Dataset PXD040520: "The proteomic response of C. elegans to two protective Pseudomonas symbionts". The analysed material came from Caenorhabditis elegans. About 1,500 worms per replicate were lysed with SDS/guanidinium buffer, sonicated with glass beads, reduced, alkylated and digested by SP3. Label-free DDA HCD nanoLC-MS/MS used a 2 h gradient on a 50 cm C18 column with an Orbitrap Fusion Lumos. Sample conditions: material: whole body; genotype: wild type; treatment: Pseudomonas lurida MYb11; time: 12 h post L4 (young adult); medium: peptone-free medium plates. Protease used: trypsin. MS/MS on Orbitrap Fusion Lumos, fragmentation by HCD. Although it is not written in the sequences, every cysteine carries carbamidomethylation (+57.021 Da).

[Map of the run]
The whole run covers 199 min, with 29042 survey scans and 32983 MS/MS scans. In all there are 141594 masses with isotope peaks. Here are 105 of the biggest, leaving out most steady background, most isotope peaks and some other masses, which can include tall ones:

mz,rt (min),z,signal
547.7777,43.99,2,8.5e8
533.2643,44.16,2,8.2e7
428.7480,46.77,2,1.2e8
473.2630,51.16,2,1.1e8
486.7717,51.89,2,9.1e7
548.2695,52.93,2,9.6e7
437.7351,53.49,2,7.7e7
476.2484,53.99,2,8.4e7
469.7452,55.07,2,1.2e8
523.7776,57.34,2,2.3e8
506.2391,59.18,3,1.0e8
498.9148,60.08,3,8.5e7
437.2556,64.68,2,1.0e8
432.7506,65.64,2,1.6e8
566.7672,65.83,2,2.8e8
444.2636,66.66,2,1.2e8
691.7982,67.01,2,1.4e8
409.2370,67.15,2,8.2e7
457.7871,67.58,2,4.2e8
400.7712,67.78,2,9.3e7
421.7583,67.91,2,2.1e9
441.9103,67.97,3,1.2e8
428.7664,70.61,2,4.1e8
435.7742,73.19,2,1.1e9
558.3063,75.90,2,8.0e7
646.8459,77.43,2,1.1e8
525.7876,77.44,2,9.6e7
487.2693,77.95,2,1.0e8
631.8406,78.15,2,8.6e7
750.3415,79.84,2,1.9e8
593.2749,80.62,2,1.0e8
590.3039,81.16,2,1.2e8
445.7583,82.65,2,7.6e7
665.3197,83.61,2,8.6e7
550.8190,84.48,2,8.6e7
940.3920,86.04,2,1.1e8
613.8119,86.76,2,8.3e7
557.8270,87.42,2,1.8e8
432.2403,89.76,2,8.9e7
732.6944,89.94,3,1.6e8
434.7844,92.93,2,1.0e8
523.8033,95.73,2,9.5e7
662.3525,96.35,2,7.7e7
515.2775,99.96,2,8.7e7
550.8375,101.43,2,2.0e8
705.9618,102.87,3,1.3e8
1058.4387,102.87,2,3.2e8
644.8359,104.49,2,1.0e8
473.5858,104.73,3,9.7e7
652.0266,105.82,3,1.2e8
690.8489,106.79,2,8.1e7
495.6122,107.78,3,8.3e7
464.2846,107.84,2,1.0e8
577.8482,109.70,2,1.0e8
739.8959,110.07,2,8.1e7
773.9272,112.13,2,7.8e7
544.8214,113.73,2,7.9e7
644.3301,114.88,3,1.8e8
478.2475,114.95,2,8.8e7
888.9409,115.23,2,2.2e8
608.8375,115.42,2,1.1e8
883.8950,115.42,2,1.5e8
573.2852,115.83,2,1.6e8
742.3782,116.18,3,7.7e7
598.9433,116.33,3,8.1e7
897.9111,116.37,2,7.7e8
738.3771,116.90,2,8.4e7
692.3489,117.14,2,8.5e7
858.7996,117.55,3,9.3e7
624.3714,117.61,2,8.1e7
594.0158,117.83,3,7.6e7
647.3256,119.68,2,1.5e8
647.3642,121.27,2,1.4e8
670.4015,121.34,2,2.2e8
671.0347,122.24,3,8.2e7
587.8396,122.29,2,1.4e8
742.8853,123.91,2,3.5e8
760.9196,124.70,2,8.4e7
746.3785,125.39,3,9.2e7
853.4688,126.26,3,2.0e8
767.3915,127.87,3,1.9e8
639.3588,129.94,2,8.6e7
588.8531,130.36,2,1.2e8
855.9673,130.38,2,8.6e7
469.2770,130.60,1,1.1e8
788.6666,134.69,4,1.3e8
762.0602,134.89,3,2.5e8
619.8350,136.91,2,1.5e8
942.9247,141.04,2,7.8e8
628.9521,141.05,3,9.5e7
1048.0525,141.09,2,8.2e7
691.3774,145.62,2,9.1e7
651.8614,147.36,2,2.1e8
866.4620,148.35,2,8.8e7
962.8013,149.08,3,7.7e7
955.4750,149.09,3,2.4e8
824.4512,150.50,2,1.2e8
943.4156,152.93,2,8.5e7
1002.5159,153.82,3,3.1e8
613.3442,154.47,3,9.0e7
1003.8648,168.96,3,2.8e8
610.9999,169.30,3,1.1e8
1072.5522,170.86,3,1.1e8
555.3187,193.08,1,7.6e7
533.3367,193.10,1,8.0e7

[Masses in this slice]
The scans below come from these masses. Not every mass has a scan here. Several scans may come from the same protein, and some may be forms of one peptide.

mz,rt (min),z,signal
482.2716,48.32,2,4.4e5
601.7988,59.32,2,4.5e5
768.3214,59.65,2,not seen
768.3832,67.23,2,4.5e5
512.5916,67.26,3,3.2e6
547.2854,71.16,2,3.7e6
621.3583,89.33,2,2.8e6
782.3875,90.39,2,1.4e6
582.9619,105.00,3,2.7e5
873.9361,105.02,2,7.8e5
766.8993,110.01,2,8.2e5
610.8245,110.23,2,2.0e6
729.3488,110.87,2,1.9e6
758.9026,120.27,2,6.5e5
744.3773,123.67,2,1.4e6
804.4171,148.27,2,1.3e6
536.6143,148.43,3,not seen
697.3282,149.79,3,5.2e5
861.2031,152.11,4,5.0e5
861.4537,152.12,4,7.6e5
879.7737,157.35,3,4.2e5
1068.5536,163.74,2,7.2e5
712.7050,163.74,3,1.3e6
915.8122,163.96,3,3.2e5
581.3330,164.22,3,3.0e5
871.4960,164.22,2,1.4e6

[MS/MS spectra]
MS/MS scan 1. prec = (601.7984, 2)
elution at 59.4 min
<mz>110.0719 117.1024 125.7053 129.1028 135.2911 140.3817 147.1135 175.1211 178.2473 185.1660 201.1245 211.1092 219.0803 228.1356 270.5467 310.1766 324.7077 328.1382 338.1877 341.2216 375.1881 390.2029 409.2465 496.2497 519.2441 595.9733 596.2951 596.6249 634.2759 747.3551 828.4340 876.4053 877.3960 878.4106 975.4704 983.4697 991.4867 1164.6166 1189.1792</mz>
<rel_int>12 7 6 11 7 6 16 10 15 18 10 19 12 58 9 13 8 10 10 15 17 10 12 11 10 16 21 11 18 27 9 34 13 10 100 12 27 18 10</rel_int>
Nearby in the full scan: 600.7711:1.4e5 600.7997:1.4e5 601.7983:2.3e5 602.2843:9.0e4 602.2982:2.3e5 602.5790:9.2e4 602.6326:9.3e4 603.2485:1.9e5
Peptide candidates: {"VQVELDENEK": "99%"}
Annotation: 975.4704 y8; 228.1356 b2; 876.4053 y7; 747.3551 y6; 211.1092 b2-NH3; 634.2759 y5; 147.1135 y1; 310.1766 b3-NH3; 129.1028 y1-H2O; 519.2441 y4; 390.2029 y3

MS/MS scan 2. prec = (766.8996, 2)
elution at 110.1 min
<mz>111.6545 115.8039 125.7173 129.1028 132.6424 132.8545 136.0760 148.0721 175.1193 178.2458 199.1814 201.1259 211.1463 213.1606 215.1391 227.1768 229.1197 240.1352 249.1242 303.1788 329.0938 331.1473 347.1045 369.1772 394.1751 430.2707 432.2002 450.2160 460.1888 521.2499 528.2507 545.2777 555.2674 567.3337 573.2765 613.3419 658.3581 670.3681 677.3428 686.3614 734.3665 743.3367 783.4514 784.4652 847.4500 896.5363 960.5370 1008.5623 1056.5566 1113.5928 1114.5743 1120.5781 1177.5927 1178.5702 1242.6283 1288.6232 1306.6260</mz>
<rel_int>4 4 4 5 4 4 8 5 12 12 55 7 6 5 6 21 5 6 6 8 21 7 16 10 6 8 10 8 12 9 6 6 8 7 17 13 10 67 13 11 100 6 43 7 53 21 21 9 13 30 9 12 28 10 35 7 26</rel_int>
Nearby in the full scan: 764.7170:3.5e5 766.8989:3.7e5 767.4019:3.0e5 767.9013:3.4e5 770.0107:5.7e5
Peptide candidates: {"LIEGCLIGGVAM[+15.9949]GAR": "99%"}
Annotation: 734.3665 y8; 670.3681 y8-CH4SO; 199.1814 a2; 847.4500 y9; 783.4514 y9-CH4SO; 1242.6283 y13-CH4SO; 1113.5928 y12-CH4SO; 1177.5927 y12; 1306.6260 y13; 960.5370 y10; 329.0938 int. EGC-H2O; 227.1768 b2; 896.5363 y10-CH4SO; 573.2765 b5; 347.1045 int. EGC; 613.3419 y7-CH4SO; 677.3428 y7; 1120.5781 y11; 460.1888 int. IEGC; 175.1193 y1; 686.3614 b6; 521.2499 y5; 450.2160 y4; 303.1788 y3; 555.2674 b5-H2O; 331.1473 int. GCL; 1288.6232 y13-H2O; 545.2777 a5

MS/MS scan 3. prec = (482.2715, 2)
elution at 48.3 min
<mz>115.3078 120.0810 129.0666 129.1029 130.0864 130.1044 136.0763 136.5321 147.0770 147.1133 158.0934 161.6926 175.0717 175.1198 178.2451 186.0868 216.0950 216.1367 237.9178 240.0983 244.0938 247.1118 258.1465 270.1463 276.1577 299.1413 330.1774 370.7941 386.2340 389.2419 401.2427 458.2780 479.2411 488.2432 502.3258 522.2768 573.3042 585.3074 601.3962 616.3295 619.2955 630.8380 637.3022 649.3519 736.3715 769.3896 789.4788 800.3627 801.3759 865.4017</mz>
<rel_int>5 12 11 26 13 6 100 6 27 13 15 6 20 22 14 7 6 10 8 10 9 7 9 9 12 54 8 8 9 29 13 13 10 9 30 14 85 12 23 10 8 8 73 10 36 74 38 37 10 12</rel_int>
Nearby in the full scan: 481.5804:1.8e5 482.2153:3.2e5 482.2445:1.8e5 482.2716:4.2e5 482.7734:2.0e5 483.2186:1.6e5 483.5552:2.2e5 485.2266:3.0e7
Peptide candidates: {"SSSTVIIEK": "99%"}
Annotation: 789.4788 y7; 502.3258 y4; 389.2419 y3; 147.0770 a2; 129.1029 y1-H2O; 601.3962 y5; 175.0717 b2; 401.2427 int. STVI; 130.0864 y1-NH3; 147.1133 y1; 276.1577 y2; 386.2340 y7-H2O²⁺; 258.1465 y2-H2O; 244.0938 b3-H2O; 130.1044 y1-H2O 13C

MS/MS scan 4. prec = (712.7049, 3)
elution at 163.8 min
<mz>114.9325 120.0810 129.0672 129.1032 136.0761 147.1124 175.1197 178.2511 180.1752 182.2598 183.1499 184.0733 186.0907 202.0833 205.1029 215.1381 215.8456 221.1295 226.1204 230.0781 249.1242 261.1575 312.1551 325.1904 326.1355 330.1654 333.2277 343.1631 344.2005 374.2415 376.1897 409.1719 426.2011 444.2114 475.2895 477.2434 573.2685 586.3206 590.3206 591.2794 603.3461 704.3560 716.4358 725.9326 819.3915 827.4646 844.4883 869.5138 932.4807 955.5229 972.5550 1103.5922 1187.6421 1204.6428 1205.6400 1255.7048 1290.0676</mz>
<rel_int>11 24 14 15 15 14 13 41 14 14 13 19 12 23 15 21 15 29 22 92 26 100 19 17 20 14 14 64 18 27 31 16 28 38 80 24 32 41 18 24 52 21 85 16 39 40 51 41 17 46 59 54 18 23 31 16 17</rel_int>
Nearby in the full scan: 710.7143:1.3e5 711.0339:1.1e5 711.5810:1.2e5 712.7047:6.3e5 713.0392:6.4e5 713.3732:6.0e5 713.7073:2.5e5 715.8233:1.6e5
Peptide candidates: {"NDLTFLDLTMQQIQTLNK": "99%"}
Annotation: 261.1575 y2; 230.0781 b2; 716.4358 y6; 475.2895 y4; 343.1631 b3; 972.5550 y8; 1103.5922 y9; 603.3461 y5; 844.4883 y7; 955.5229 y8-NH3; 586.3206 y5-NH3; 827.4646 y7-NH3; 819.3915 b7; 444.2114 b4; 573.2685 b5-H2O; 376.1897 int. FLD; 1205.6400 y10 13C; 221.1295 int. TF-CO; 426.2011 b4-H2O; 374.2415 y3; 249.1242 int. TF; 591.2794 b5; 120.0810 Imm-F; 202.0833 a2; 1204.6428 y10; 215.1381 int. LT; 704.3560 b6; 326.1355 b3-NH3; 312.1551 int. DLT-H2O; 932.4807 b8; 129.1032 y1-H2O; 147.1124 y1; 330.1654 int. DLT

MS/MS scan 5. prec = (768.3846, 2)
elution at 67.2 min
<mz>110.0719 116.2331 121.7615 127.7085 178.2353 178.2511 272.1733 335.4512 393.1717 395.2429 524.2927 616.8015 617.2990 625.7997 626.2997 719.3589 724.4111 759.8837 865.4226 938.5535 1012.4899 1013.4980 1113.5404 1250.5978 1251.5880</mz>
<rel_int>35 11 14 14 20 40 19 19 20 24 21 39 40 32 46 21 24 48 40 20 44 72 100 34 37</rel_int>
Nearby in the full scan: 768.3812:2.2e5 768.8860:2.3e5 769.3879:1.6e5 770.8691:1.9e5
Peptide candidates: {"VSVHTFSQSQYPR": "90%"}
Annotation: 1113.5404 y9; 626.2997 y10²⁺ 13C; 1012.4899 y8; 865.4226 y7; 617.2990 y10-H2O²⁺ 13C; 616.8015 y10-H2O²⁺; 110.0719 Imm-H; 1250.5978 y10; 625.7997 y10²⁺; 272.1733 y2

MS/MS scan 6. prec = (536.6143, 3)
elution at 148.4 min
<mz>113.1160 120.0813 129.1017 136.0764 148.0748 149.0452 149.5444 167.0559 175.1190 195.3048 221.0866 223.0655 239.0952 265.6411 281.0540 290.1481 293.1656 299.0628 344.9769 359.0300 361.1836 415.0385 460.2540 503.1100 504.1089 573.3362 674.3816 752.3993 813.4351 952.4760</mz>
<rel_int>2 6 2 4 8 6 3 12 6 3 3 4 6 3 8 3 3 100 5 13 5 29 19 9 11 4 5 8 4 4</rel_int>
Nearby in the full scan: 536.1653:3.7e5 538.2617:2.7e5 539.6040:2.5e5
Peptide candidates: {"VSLGEAVYDTIVADR": "99%"}
Annotation: 460.2540 y4; 175.1190 y1; 674.3816 y6; 361.1836 y3; 136.0764 Imm-Y; 573.3362 y5; 952.4760 y8; 290.1481 y2

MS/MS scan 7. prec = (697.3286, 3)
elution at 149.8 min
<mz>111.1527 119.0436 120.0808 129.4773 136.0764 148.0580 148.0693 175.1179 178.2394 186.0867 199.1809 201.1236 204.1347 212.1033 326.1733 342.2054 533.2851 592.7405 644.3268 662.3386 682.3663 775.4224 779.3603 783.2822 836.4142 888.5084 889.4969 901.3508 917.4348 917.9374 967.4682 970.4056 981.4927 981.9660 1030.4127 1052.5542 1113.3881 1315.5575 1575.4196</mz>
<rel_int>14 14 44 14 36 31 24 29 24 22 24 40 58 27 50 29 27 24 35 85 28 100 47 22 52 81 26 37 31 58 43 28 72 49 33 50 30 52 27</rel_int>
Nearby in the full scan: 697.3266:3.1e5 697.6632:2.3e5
Peptide candidates: {"GAGAYICGEETALIESLEGK with a sodium ion in place of a proton (+21.982 Da) (unlocalised)": "40%", "none of these": "60%"}
Annotation: 775.4224 y7; 662.3386 y6; 888.5084 y8; 204.1347 y2; 917.9374 y16²⁺ 13C; 1315.5575 b13; 779.3603 y14²⁺; 201.1236 int. SL; 901.3508 b9; 136.0764 Imm-Y; 644.3268 y6-H2O; 917.4348 y16²⁺; 186.0867 b3

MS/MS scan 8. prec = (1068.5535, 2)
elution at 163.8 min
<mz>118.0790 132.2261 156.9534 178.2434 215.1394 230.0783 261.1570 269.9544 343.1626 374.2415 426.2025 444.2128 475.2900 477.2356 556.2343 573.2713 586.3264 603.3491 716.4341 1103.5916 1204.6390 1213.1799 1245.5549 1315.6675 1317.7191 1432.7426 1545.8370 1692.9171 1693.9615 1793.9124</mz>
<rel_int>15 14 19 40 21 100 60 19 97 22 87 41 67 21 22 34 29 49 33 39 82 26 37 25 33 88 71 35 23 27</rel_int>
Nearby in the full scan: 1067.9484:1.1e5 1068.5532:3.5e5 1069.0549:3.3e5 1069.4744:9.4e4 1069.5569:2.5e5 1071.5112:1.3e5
The same neutral mass as scan 4, at another charge and at about the same time. Shared peaks include that scan's b4, y2, y3, y4, y5, y6, y9 and y10.
Peptide candidates: {"NDLTFLDLTMQQIQTLNK": "99%"}
Annotation: 230.0783 b2; 343.1626 b3; 1432.7426 y12; 426.2025 b4-H2O; 1204.6390 y10; 1545.8370 y13; 475.2900 y4; 261.1570 y2; 603.3491 y5; 444.2128 b4; 1103.5916 y9; 1692.9171 y14; 573.2713 b5-H2O; 716.4341 y6; 1317.7191 y11; 586.3264 y5-NH3; 374.2415 y3; 477.2356 int. DLTF; 215.1394 int. LT

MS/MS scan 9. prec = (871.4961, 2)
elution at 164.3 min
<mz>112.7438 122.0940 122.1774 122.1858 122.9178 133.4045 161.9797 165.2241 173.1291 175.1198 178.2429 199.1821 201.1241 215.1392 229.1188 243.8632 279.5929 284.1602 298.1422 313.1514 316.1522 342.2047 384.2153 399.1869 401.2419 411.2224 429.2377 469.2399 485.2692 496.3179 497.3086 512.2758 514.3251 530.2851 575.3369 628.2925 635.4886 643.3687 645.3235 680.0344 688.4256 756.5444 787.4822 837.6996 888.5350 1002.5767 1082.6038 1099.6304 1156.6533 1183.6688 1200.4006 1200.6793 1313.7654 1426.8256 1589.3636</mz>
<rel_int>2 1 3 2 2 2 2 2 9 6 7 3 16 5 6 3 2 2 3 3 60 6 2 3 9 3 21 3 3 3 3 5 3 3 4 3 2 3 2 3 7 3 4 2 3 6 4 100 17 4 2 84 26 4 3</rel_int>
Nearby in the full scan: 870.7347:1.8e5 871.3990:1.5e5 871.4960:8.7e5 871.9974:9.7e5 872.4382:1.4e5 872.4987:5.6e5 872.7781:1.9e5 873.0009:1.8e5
Peptide candidates: {"SLDLITPNTVLTWIR": "99%"}
Annotation: 1099.6304 y9; 1200.6793 y10; 316.1522 b3; 1313.7654 y11; 429.2377 b4; 201.1241 b2; 401.2419 a4; 173.1291 a2; 229.1188 int. LD; 342.2047 int. LDL; 175.1198 y1; 1002.5767 y8; 215.1392 int. IT; 575.3369 y4; 787.4822 y6; 1082.6038 y9-NH3; 888.5350 y7; 643.3687 b6; 411.2224 b4-H2O; 298.1422 b3-H2O; 313.1514 int. TPN

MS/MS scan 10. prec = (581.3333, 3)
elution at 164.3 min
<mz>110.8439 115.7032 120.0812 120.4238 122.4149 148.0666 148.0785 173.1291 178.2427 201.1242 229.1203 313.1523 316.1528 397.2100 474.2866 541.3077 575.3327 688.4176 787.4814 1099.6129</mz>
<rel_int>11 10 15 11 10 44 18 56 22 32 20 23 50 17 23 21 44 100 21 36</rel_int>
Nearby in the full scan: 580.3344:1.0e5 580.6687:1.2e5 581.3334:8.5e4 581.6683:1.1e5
The same neutral mass as scan 9, at another charge and at about the same time. Recurring here: scan 9's b2, b3, y4, y6 and y9.
Peptide candidates: {"SLDLITPNTVLTWIR": "99%"}
Annotation: 688.4176 y5; 173.1291 a2; 316.1528 b3; 575.3327 y4; 1099.6129 y9; 201.1242 b2; 313.1523 int. TPN; 474.2866 y3; 541.3077 y9-H2O²⁺; 787.4814 y6; 229.1203 int. LD

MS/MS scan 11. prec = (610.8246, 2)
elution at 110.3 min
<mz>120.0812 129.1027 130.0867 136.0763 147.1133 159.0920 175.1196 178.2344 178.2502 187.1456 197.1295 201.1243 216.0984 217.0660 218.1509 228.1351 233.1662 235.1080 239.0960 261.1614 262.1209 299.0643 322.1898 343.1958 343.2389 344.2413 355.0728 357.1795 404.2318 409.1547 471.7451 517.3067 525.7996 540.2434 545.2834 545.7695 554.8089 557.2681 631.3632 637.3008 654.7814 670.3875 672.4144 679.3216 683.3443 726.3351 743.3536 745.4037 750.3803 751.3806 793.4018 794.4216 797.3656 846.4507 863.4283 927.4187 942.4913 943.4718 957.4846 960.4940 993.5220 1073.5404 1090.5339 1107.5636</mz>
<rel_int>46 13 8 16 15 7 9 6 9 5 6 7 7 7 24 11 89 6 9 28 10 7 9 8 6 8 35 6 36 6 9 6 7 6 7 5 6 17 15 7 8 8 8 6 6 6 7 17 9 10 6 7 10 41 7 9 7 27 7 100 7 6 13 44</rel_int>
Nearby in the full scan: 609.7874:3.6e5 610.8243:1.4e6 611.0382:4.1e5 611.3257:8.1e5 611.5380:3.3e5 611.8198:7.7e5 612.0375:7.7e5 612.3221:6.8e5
Peptide candidates: {"IFNTNNLWAK": "99%"}
Annotation: 960.4940 y8; 233.1662 a2; 120.0812 Imm-F; 1107.5636 y9; 846.4507 y7; 404.2318 y3; 261.1614 b2; 943.4718 y8-NH3; 218.1509 y2; 745.4037 y6; 147.1133 y1; 631.3632 y5; 1090.5339 y9-NH3; 129.1027 y1-H2O; 228.1351 int. NL; 262.1209 int. FN; 471.7451 y8-H2O²⁺; 130.0867 y1-NH3; 201.1243 y2-NH3; 942.4913 y8-H2O; 545.2834 y9-H2O²⁺; 216.0984 int. NT; 159.0920 Imm-W; 545.7695 y9-NH3²⁺

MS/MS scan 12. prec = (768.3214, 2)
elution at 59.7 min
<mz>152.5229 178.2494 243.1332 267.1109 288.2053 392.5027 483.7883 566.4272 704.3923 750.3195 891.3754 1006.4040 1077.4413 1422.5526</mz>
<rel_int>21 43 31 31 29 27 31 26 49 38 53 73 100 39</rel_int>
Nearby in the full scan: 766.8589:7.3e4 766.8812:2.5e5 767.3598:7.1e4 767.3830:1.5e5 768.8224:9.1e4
Peptide candidates: {"LSEEADDDEDEIR": "90%"}
Annotation: 1077.4413 y9; 1006.4040 y8; 891.3754 y7; 1422.5526 y12; 288.2053 y2

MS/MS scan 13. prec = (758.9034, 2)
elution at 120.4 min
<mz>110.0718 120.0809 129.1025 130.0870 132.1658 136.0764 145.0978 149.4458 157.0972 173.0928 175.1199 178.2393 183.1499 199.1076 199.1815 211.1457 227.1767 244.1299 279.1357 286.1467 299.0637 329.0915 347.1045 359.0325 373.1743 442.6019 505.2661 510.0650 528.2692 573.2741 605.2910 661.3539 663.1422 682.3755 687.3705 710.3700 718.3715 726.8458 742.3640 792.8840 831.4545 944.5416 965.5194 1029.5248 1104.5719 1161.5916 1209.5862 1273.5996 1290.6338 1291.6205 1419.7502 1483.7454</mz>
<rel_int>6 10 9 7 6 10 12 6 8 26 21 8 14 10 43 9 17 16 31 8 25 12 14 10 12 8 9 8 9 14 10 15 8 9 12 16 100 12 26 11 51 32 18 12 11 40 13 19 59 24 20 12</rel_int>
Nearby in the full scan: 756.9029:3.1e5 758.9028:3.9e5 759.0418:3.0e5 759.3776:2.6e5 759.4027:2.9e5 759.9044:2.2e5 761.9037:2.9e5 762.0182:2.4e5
Compared with scan 2, the neutral mass is about 15.99 Da lighter. Recurring here: scan 2's b2, b5 and y1. Moved by the same mass: that scan's y7 to 661.3539, y8 to 718.3715, y9 to 831.4545, y10 to 944.5416, y11 to 1104.5719.
Peptide candidates: {"LIEGCLIGGVAMGAR": "99%"}
Annotation: 718.3715 y8; 1290.6338 y13; 831.4545 y9; 199.1815 a2; 1161.5916 y12; 944.5416 y10; 175.1199 y1; 1273.5996 y13-NH3; 227.1767 b2; 661.3539 y7; 347.1045 int. EGC; 573.2741 b5; 329.0915 int. EGC-H2O; 1104.5719 y11; 129.1025 int. GV-CO; 157.0972 int. GV

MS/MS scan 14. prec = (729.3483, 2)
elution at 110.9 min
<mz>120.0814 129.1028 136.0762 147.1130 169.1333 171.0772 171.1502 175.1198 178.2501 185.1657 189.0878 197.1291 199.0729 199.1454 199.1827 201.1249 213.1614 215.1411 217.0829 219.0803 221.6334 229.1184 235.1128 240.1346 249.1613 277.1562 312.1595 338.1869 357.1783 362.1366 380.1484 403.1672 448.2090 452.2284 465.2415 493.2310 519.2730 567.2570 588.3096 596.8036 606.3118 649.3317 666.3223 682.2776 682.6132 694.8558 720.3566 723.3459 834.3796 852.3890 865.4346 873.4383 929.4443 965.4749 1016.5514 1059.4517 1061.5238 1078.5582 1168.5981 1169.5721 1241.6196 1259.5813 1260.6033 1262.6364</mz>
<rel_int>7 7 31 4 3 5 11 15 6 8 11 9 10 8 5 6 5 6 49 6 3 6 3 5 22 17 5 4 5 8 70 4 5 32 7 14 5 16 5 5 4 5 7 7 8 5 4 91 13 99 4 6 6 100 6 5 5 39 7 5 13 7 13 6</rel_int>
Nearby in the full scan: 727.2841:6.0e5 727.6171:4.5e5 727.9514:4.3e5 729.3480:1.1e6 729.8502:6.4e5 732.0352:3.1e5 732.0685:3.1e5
Peptide candidates: {"SEYLLEGVDNYR": "99%"}
Annotation: 965.4749 y8; 852.3890 y7; 723.3459 y6; 380.1484 b3; 217.0829 b2; 1078.5582 y9; 452.2284 y3; 136.0762 Imm-Y; 249.1613 int. YL-CO; 277.1562 int. YL; 567.2570 y4; 175.1198 y1; 493.2310 b4; 1241.6196 y10; 834.3796 y7-H2O; 189.0878 a2; 199.0729 b2-H2O; 362.1366 b3-H2O; 666.3223 y5; 873.4383 b8-H2O; 588.3096 b5-H2O; 1061.5238 y9-NH3; 606.3118 b5; 338.1869 y2

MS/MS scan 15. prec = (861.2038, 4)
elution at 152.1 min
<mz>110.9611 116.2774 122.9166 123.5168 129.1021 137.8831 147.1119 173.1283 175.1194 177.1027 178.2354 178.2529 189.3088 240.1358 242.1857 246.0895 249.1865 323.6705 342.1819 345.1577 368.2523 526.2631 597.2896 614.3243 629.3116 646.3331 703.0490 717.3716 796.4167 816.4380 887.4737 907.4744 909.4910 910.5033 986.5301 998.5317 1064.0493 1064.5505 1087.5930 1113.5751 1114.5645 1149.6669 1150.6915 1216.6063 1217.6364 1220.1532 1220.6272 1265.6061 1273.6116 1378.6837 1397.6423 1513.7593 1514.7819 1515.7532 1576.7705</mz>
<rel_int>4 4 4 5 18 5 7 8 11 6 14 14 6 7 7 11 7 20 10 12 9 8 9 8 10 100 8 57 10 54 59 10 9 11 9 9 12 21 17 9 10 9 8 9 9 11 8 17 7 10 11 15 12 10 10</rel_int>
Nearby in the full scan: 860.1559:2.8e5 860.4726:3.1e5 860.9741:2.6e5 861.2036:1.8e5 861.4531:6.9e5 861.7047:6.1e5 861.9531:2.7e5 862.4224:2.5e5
Peptide candidates: {"LKPPFPADIGLFGCPTTVTNVETVAVAPTICR": "90%"}
Annotation: 646.3331 y5; 887.4737 y8; 717.3716 y6; 816.4380 y7; 1064.5505 b20²⁺ 13C; 323.6705 y5²⁺; 1087.5930 y10; 1064.0493 b20²⁺; 175.1194 y1; 342.1819 int. PPF; 629.3116 y5-NH3; 907.4744 y17-H2O²⁺; 1113.5751 b21²⁺; 1149.6669 b11; 242.1857 b2

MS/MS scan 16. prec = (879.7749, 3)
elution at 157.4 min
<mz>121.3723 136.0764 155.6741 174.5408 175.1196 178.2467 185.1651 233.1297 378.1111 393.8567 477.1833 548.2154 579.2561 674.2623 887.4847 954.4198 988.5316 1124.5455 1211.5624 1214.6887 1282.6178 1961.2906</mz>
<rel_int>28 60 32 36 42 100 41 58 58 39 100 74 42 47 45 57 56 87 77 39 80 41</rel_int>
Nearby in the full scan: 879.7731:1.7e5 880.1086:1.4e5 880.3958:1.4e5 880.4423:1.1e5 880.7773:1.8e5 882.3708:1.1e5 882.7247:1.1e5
Peptide candidates: unknown

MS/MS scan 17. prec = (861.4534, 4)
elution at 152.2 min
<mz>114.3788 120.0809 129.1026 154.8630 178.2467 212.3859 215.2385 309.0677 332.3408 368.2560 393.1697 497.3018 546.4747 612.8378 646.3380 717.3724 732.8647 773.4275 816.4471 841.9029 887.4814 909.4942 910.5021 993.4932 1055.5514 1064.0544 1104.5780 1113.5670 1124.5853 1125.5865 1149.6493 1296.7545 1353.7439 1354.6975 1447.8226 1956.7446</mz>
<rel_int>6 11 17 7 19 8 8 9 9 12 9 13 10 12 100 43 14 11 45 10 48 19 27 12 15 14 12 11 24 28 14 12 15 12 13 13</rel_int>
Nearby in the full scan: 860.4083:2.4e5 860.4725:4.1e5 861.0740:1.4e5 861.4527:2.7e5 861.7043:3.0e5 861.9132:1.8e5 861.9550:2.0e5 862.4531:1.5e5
Peptide candidates: {"LKPPFPADIGLFGCPTTVTNVETVAVAPTICR with an M+1 precursor": "90%"}
Annotation: 646.3380 y5; 887.4814 y8; 816.4471 y7; 717.3724 y6; 1353.7439 b13; 1055.5514 b20-NH3²⁺; 1149.6493 b11; 1064.0544 b20²⁺; 1104.5780 b21-H2O²⁺; 1354.6975 b26-NH3²⁺; 1296.7545 b12; 1113.5670 b21²⁺; 120.0809 Imm-F

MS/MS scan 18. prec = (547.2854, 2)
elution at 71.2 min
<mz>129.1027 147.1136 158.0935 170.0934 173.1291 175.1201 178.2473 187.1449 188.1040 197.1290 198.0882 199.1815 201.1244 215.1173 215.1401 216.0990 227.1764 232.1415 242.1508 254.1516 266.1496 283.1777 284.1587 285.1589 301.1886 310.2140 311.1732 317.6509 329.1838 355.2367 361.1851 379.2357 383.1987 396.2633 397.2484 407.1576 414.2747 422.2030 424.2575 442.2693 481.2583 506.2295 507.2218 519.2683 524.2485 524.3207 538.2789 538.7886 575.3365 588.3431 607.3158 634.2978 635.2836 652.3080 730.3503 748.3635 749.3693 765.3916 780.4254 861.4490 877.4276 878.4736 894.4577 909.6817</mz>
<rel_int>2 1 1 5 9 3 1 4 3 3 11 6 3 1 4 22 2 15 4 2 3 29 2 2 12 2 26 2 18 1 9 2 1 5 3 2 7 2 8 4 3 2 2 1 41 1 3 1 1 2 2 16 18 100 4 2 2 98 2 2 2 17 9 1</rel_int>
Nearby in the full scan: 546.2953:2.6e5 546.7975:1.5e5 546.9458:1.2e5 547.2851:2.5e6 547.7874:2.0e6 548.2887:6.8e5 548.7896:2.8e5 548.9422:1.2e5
Peptide candidates: {"GGTLIQYEGR": "99%"}
Annotation: 652.3080 y5; 765.3916 y6; 524.2485 y4; 311.1732 b4-H2O; 216.0990 b3; 329.1838 b4; 635.2836 y5-NH3; 878.4736 y7; 634.2978 y5-H2O; 232.1415 y2; 301.1886 a4; 198.0882 b3-H2O; 361.1851 y3; 424.2575 b5-H2O; 414.2747 a5; 199.1815 int. LI-CO; 187.1449 int. TL-CO; 442.2693 b5; 215.1401 int. TL; 242.1508 int. IQ; 188.1040 a3; 175.1201 y1; 538.2789 precursor-H2O²⁺; 481.2583 y8-H2O²⁺; 197.1290 int. TL-H2O; 317.6509 y5-H2O²⁺; 227.1764 int. LI; 507.2218 y4-NH3; 861.4490 y7-NH3; 748.3635 y6-NH3; 158.0935 y1-NH3; 383.1987 y6²⁺; 355.2367 int. LIQ; 215.1173 y2-NH3

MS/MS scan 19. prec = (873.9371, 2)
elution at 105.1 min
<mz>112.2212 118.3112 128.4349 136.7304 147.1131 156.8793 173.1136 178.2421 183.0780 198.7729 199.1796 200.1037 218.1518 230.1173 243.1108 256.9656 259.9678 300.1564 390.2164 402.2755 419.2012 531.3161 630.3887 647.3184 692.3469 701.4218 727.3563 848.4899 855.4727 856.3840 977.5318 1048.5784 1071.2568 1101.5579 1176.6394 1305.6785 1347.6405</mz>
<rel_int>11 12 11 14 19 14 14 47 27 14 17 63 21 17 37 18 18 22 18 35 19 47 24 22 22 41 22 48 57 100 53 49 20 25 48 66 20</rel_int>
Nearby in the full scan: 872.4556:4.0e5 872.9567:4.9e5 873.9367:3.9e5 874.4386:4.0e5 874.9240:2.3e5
Peptide candidates: {"AQNQEQAEFAVEAIAK": "99%"}
Annotation: 1305.6785 y12; 200.1037 b2; 977.5318 y9; 1048.5784 y10; 848.4899 y8; 1176.6394 y11; 531.3161 y5; 701.4218 y7; 243.1108 int. QN; 402.2755 y4; 183.0780 b2-NH3; 630.3887 y6; 300.1564 int. AVE; 218.1518 y2; 147.1131 y1

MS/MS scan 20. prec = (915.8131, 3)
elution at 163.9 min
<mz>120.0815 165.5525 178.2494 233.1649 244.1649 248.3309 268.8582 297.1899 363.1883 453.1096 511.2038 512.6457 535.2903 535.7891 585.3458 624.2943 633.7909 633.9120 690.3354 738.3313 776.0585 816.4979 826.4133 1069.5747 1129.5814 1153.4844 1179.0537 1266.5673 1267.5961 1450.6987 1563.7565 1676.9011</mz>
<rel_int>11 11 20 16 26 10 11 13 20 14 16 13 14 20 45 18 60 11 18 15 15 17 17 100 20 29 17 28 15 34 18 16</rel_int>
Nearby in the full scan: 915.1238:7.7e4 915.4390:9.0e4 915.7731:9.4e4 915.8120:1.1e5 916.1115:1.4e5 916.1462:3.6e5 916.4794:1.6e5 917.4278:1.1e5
Peptide candidates: {"HCGGVIGGWDNLLAIIPGGSSVPLMPK": "90%"}
Annotation: 1069.5747 y11; 633.7909 b12²⁺; 585.3458 y5; 1450.6987 b14; 1153.4844 b11; 1266.5673 b12; 244.1649 y2; 1129.5814 b23²⁺; 690.3354 b13²⁺; 1563.7565 b15; 624.2943 b6; 511.2038 b5; 738.3313 b8; 535.2903 y11²⁺

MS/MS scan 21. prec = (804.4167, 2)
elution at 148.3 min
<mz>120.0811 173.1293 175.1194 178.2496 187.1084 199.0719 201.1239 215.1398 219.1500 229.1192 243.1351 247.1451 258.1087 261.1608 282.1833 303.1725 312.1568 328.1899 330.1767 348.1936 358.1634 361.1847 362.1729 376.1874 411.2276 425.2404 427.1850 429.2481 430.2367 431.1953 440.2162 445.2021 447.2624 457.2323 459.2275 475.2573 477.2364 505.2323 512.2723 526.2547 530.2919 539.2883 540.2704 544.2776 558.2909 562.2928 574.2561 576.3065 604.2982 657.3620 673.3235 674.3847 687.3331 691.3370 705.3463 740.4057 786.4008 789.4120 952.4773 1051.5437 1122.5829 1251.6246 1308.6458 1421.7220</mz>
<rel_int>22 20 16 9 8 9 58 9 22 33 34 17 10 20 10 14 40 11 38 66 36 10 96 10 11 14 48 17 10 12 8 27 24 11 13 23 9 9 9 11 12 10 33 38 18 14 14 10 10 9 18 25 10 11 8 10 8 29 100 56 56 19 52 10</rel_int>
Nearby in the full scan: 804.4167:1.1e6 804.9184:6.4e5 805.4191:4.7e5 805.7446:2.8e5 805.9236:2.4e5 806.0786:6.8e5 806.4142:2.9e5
The same neutral mass as scan 6, at another charge and at about the same time. Shared peaks include that scan's y1, y3, y6 and y8.
Peptide candidates: {"VSLGEAVYDTIVADR": "99%"}
Annotation: 952.4773 y8; 1122.5829 y10; 1051.5437 y9; 1308.6458 y12; 789.4120 y7; 674.3847 y6; 1251.6246 y11; 175.1194 y1; 539.2883 b6-H2O; 361.1847 y3; 1421.7220 y13; 258.1087 int. GEA; 282.1833 b3-H2O; 657.3620 y6-NH3; 187.1084 b2

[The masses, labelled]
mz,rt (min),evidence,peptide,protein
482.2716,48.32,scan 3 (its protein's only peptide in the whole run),SSSTVIIEK,lntl-1 (rests on one peptide)
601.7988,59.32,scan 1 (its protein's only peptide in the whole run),VQVELDENEK,pes-2.1 (rests on one peptide)
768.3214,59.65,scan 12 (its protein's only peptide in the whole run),LSEEADDDEDEIR,acl-4 (rests on one peptide)
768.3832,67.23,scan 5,VSVHTFSQSQYPR,rml-1
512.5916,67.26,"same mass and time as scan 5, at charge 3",VSVHTFSQSQYPR,rml-1
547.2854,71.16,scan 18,GGTLIQYEGR,rml-1
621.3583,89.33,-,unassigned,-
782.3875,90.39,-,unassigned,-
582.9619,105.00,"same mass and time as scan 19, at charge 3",AQNQEQAEFAVEAIAK,nmy-1
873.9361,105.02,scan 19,AQNQEQAEFAVEAIAK,nmy-1
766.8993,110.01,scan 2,LIEGCLIGGVAM[+15.9949]GAR,nuo-1
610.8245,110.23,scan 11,IFNTNNLWAK,rml-1
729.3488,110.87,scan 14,SEYLLEGVDNYR,nmy-1
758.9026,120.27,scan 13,LIEGCLIGGVAMGAR,nuo-1
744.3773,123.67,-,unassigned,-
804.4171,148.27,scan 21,VSLGEAVYDTIVADR,edc-3
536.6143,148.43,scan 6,VSLGEAVYDTIVADR,edc-3
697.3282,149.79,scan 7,"GAGAYICGEETALIESLEGK, carrying a sodium ion in place of a proton (+21.982 Da) at an undetermined site (only a guess)","nuo-1, if the peptide is right"
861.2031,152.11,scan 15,LKPPFPADIGLFGCPTTVTNVETVAVAPTICR,nuo-1
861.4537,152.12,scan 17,LKPPFPADIGLFGCPTTVTNVETVAVAPTICR with an M+1 precursor,nuo-1
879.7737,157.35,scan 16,unassigned,-
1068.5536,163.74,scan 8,NDLTFLDLTMQQIQTLNK,rml-1
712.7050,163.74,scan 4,NDLTFLDLTMQQIQTLNK,rml-1
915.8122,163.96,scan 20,HCGGVIGGWDNLLAIIPGGSSVPLMPK,nuo-1
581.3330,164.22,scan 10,SLDLITPNTVLTWIR,Y37D8A.2
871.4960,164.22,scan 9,SLDLITPNTVLTWIR,Y37D8A.2

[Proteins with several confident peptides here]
- Scans 2, 13, 15, 17 and 20: 3 peptides of NADH dehydrogenase [ubiquinone] flavoprotein 1, mitochondrial (nuo-1, Q17880). These scans cover residues 149-163, 236-267 and 314-340 of its 479 residues. Scan 7 may belong here too.
- Scans 4, 5, 8, 11 and 18: 4 peptides of UTP--glucose-1-phosphate uridylyltransferase (rml-1, Q9XUS5). These scans cover residues 149-166, 198-210, 306-315 and 340-349 of its 522 residues.
- Scans 14 and 19: 2 peptides of Myosin-11 (nmy-1, Q20641). These scans cover residues 304-315 and 418-433 of its 1963 residues.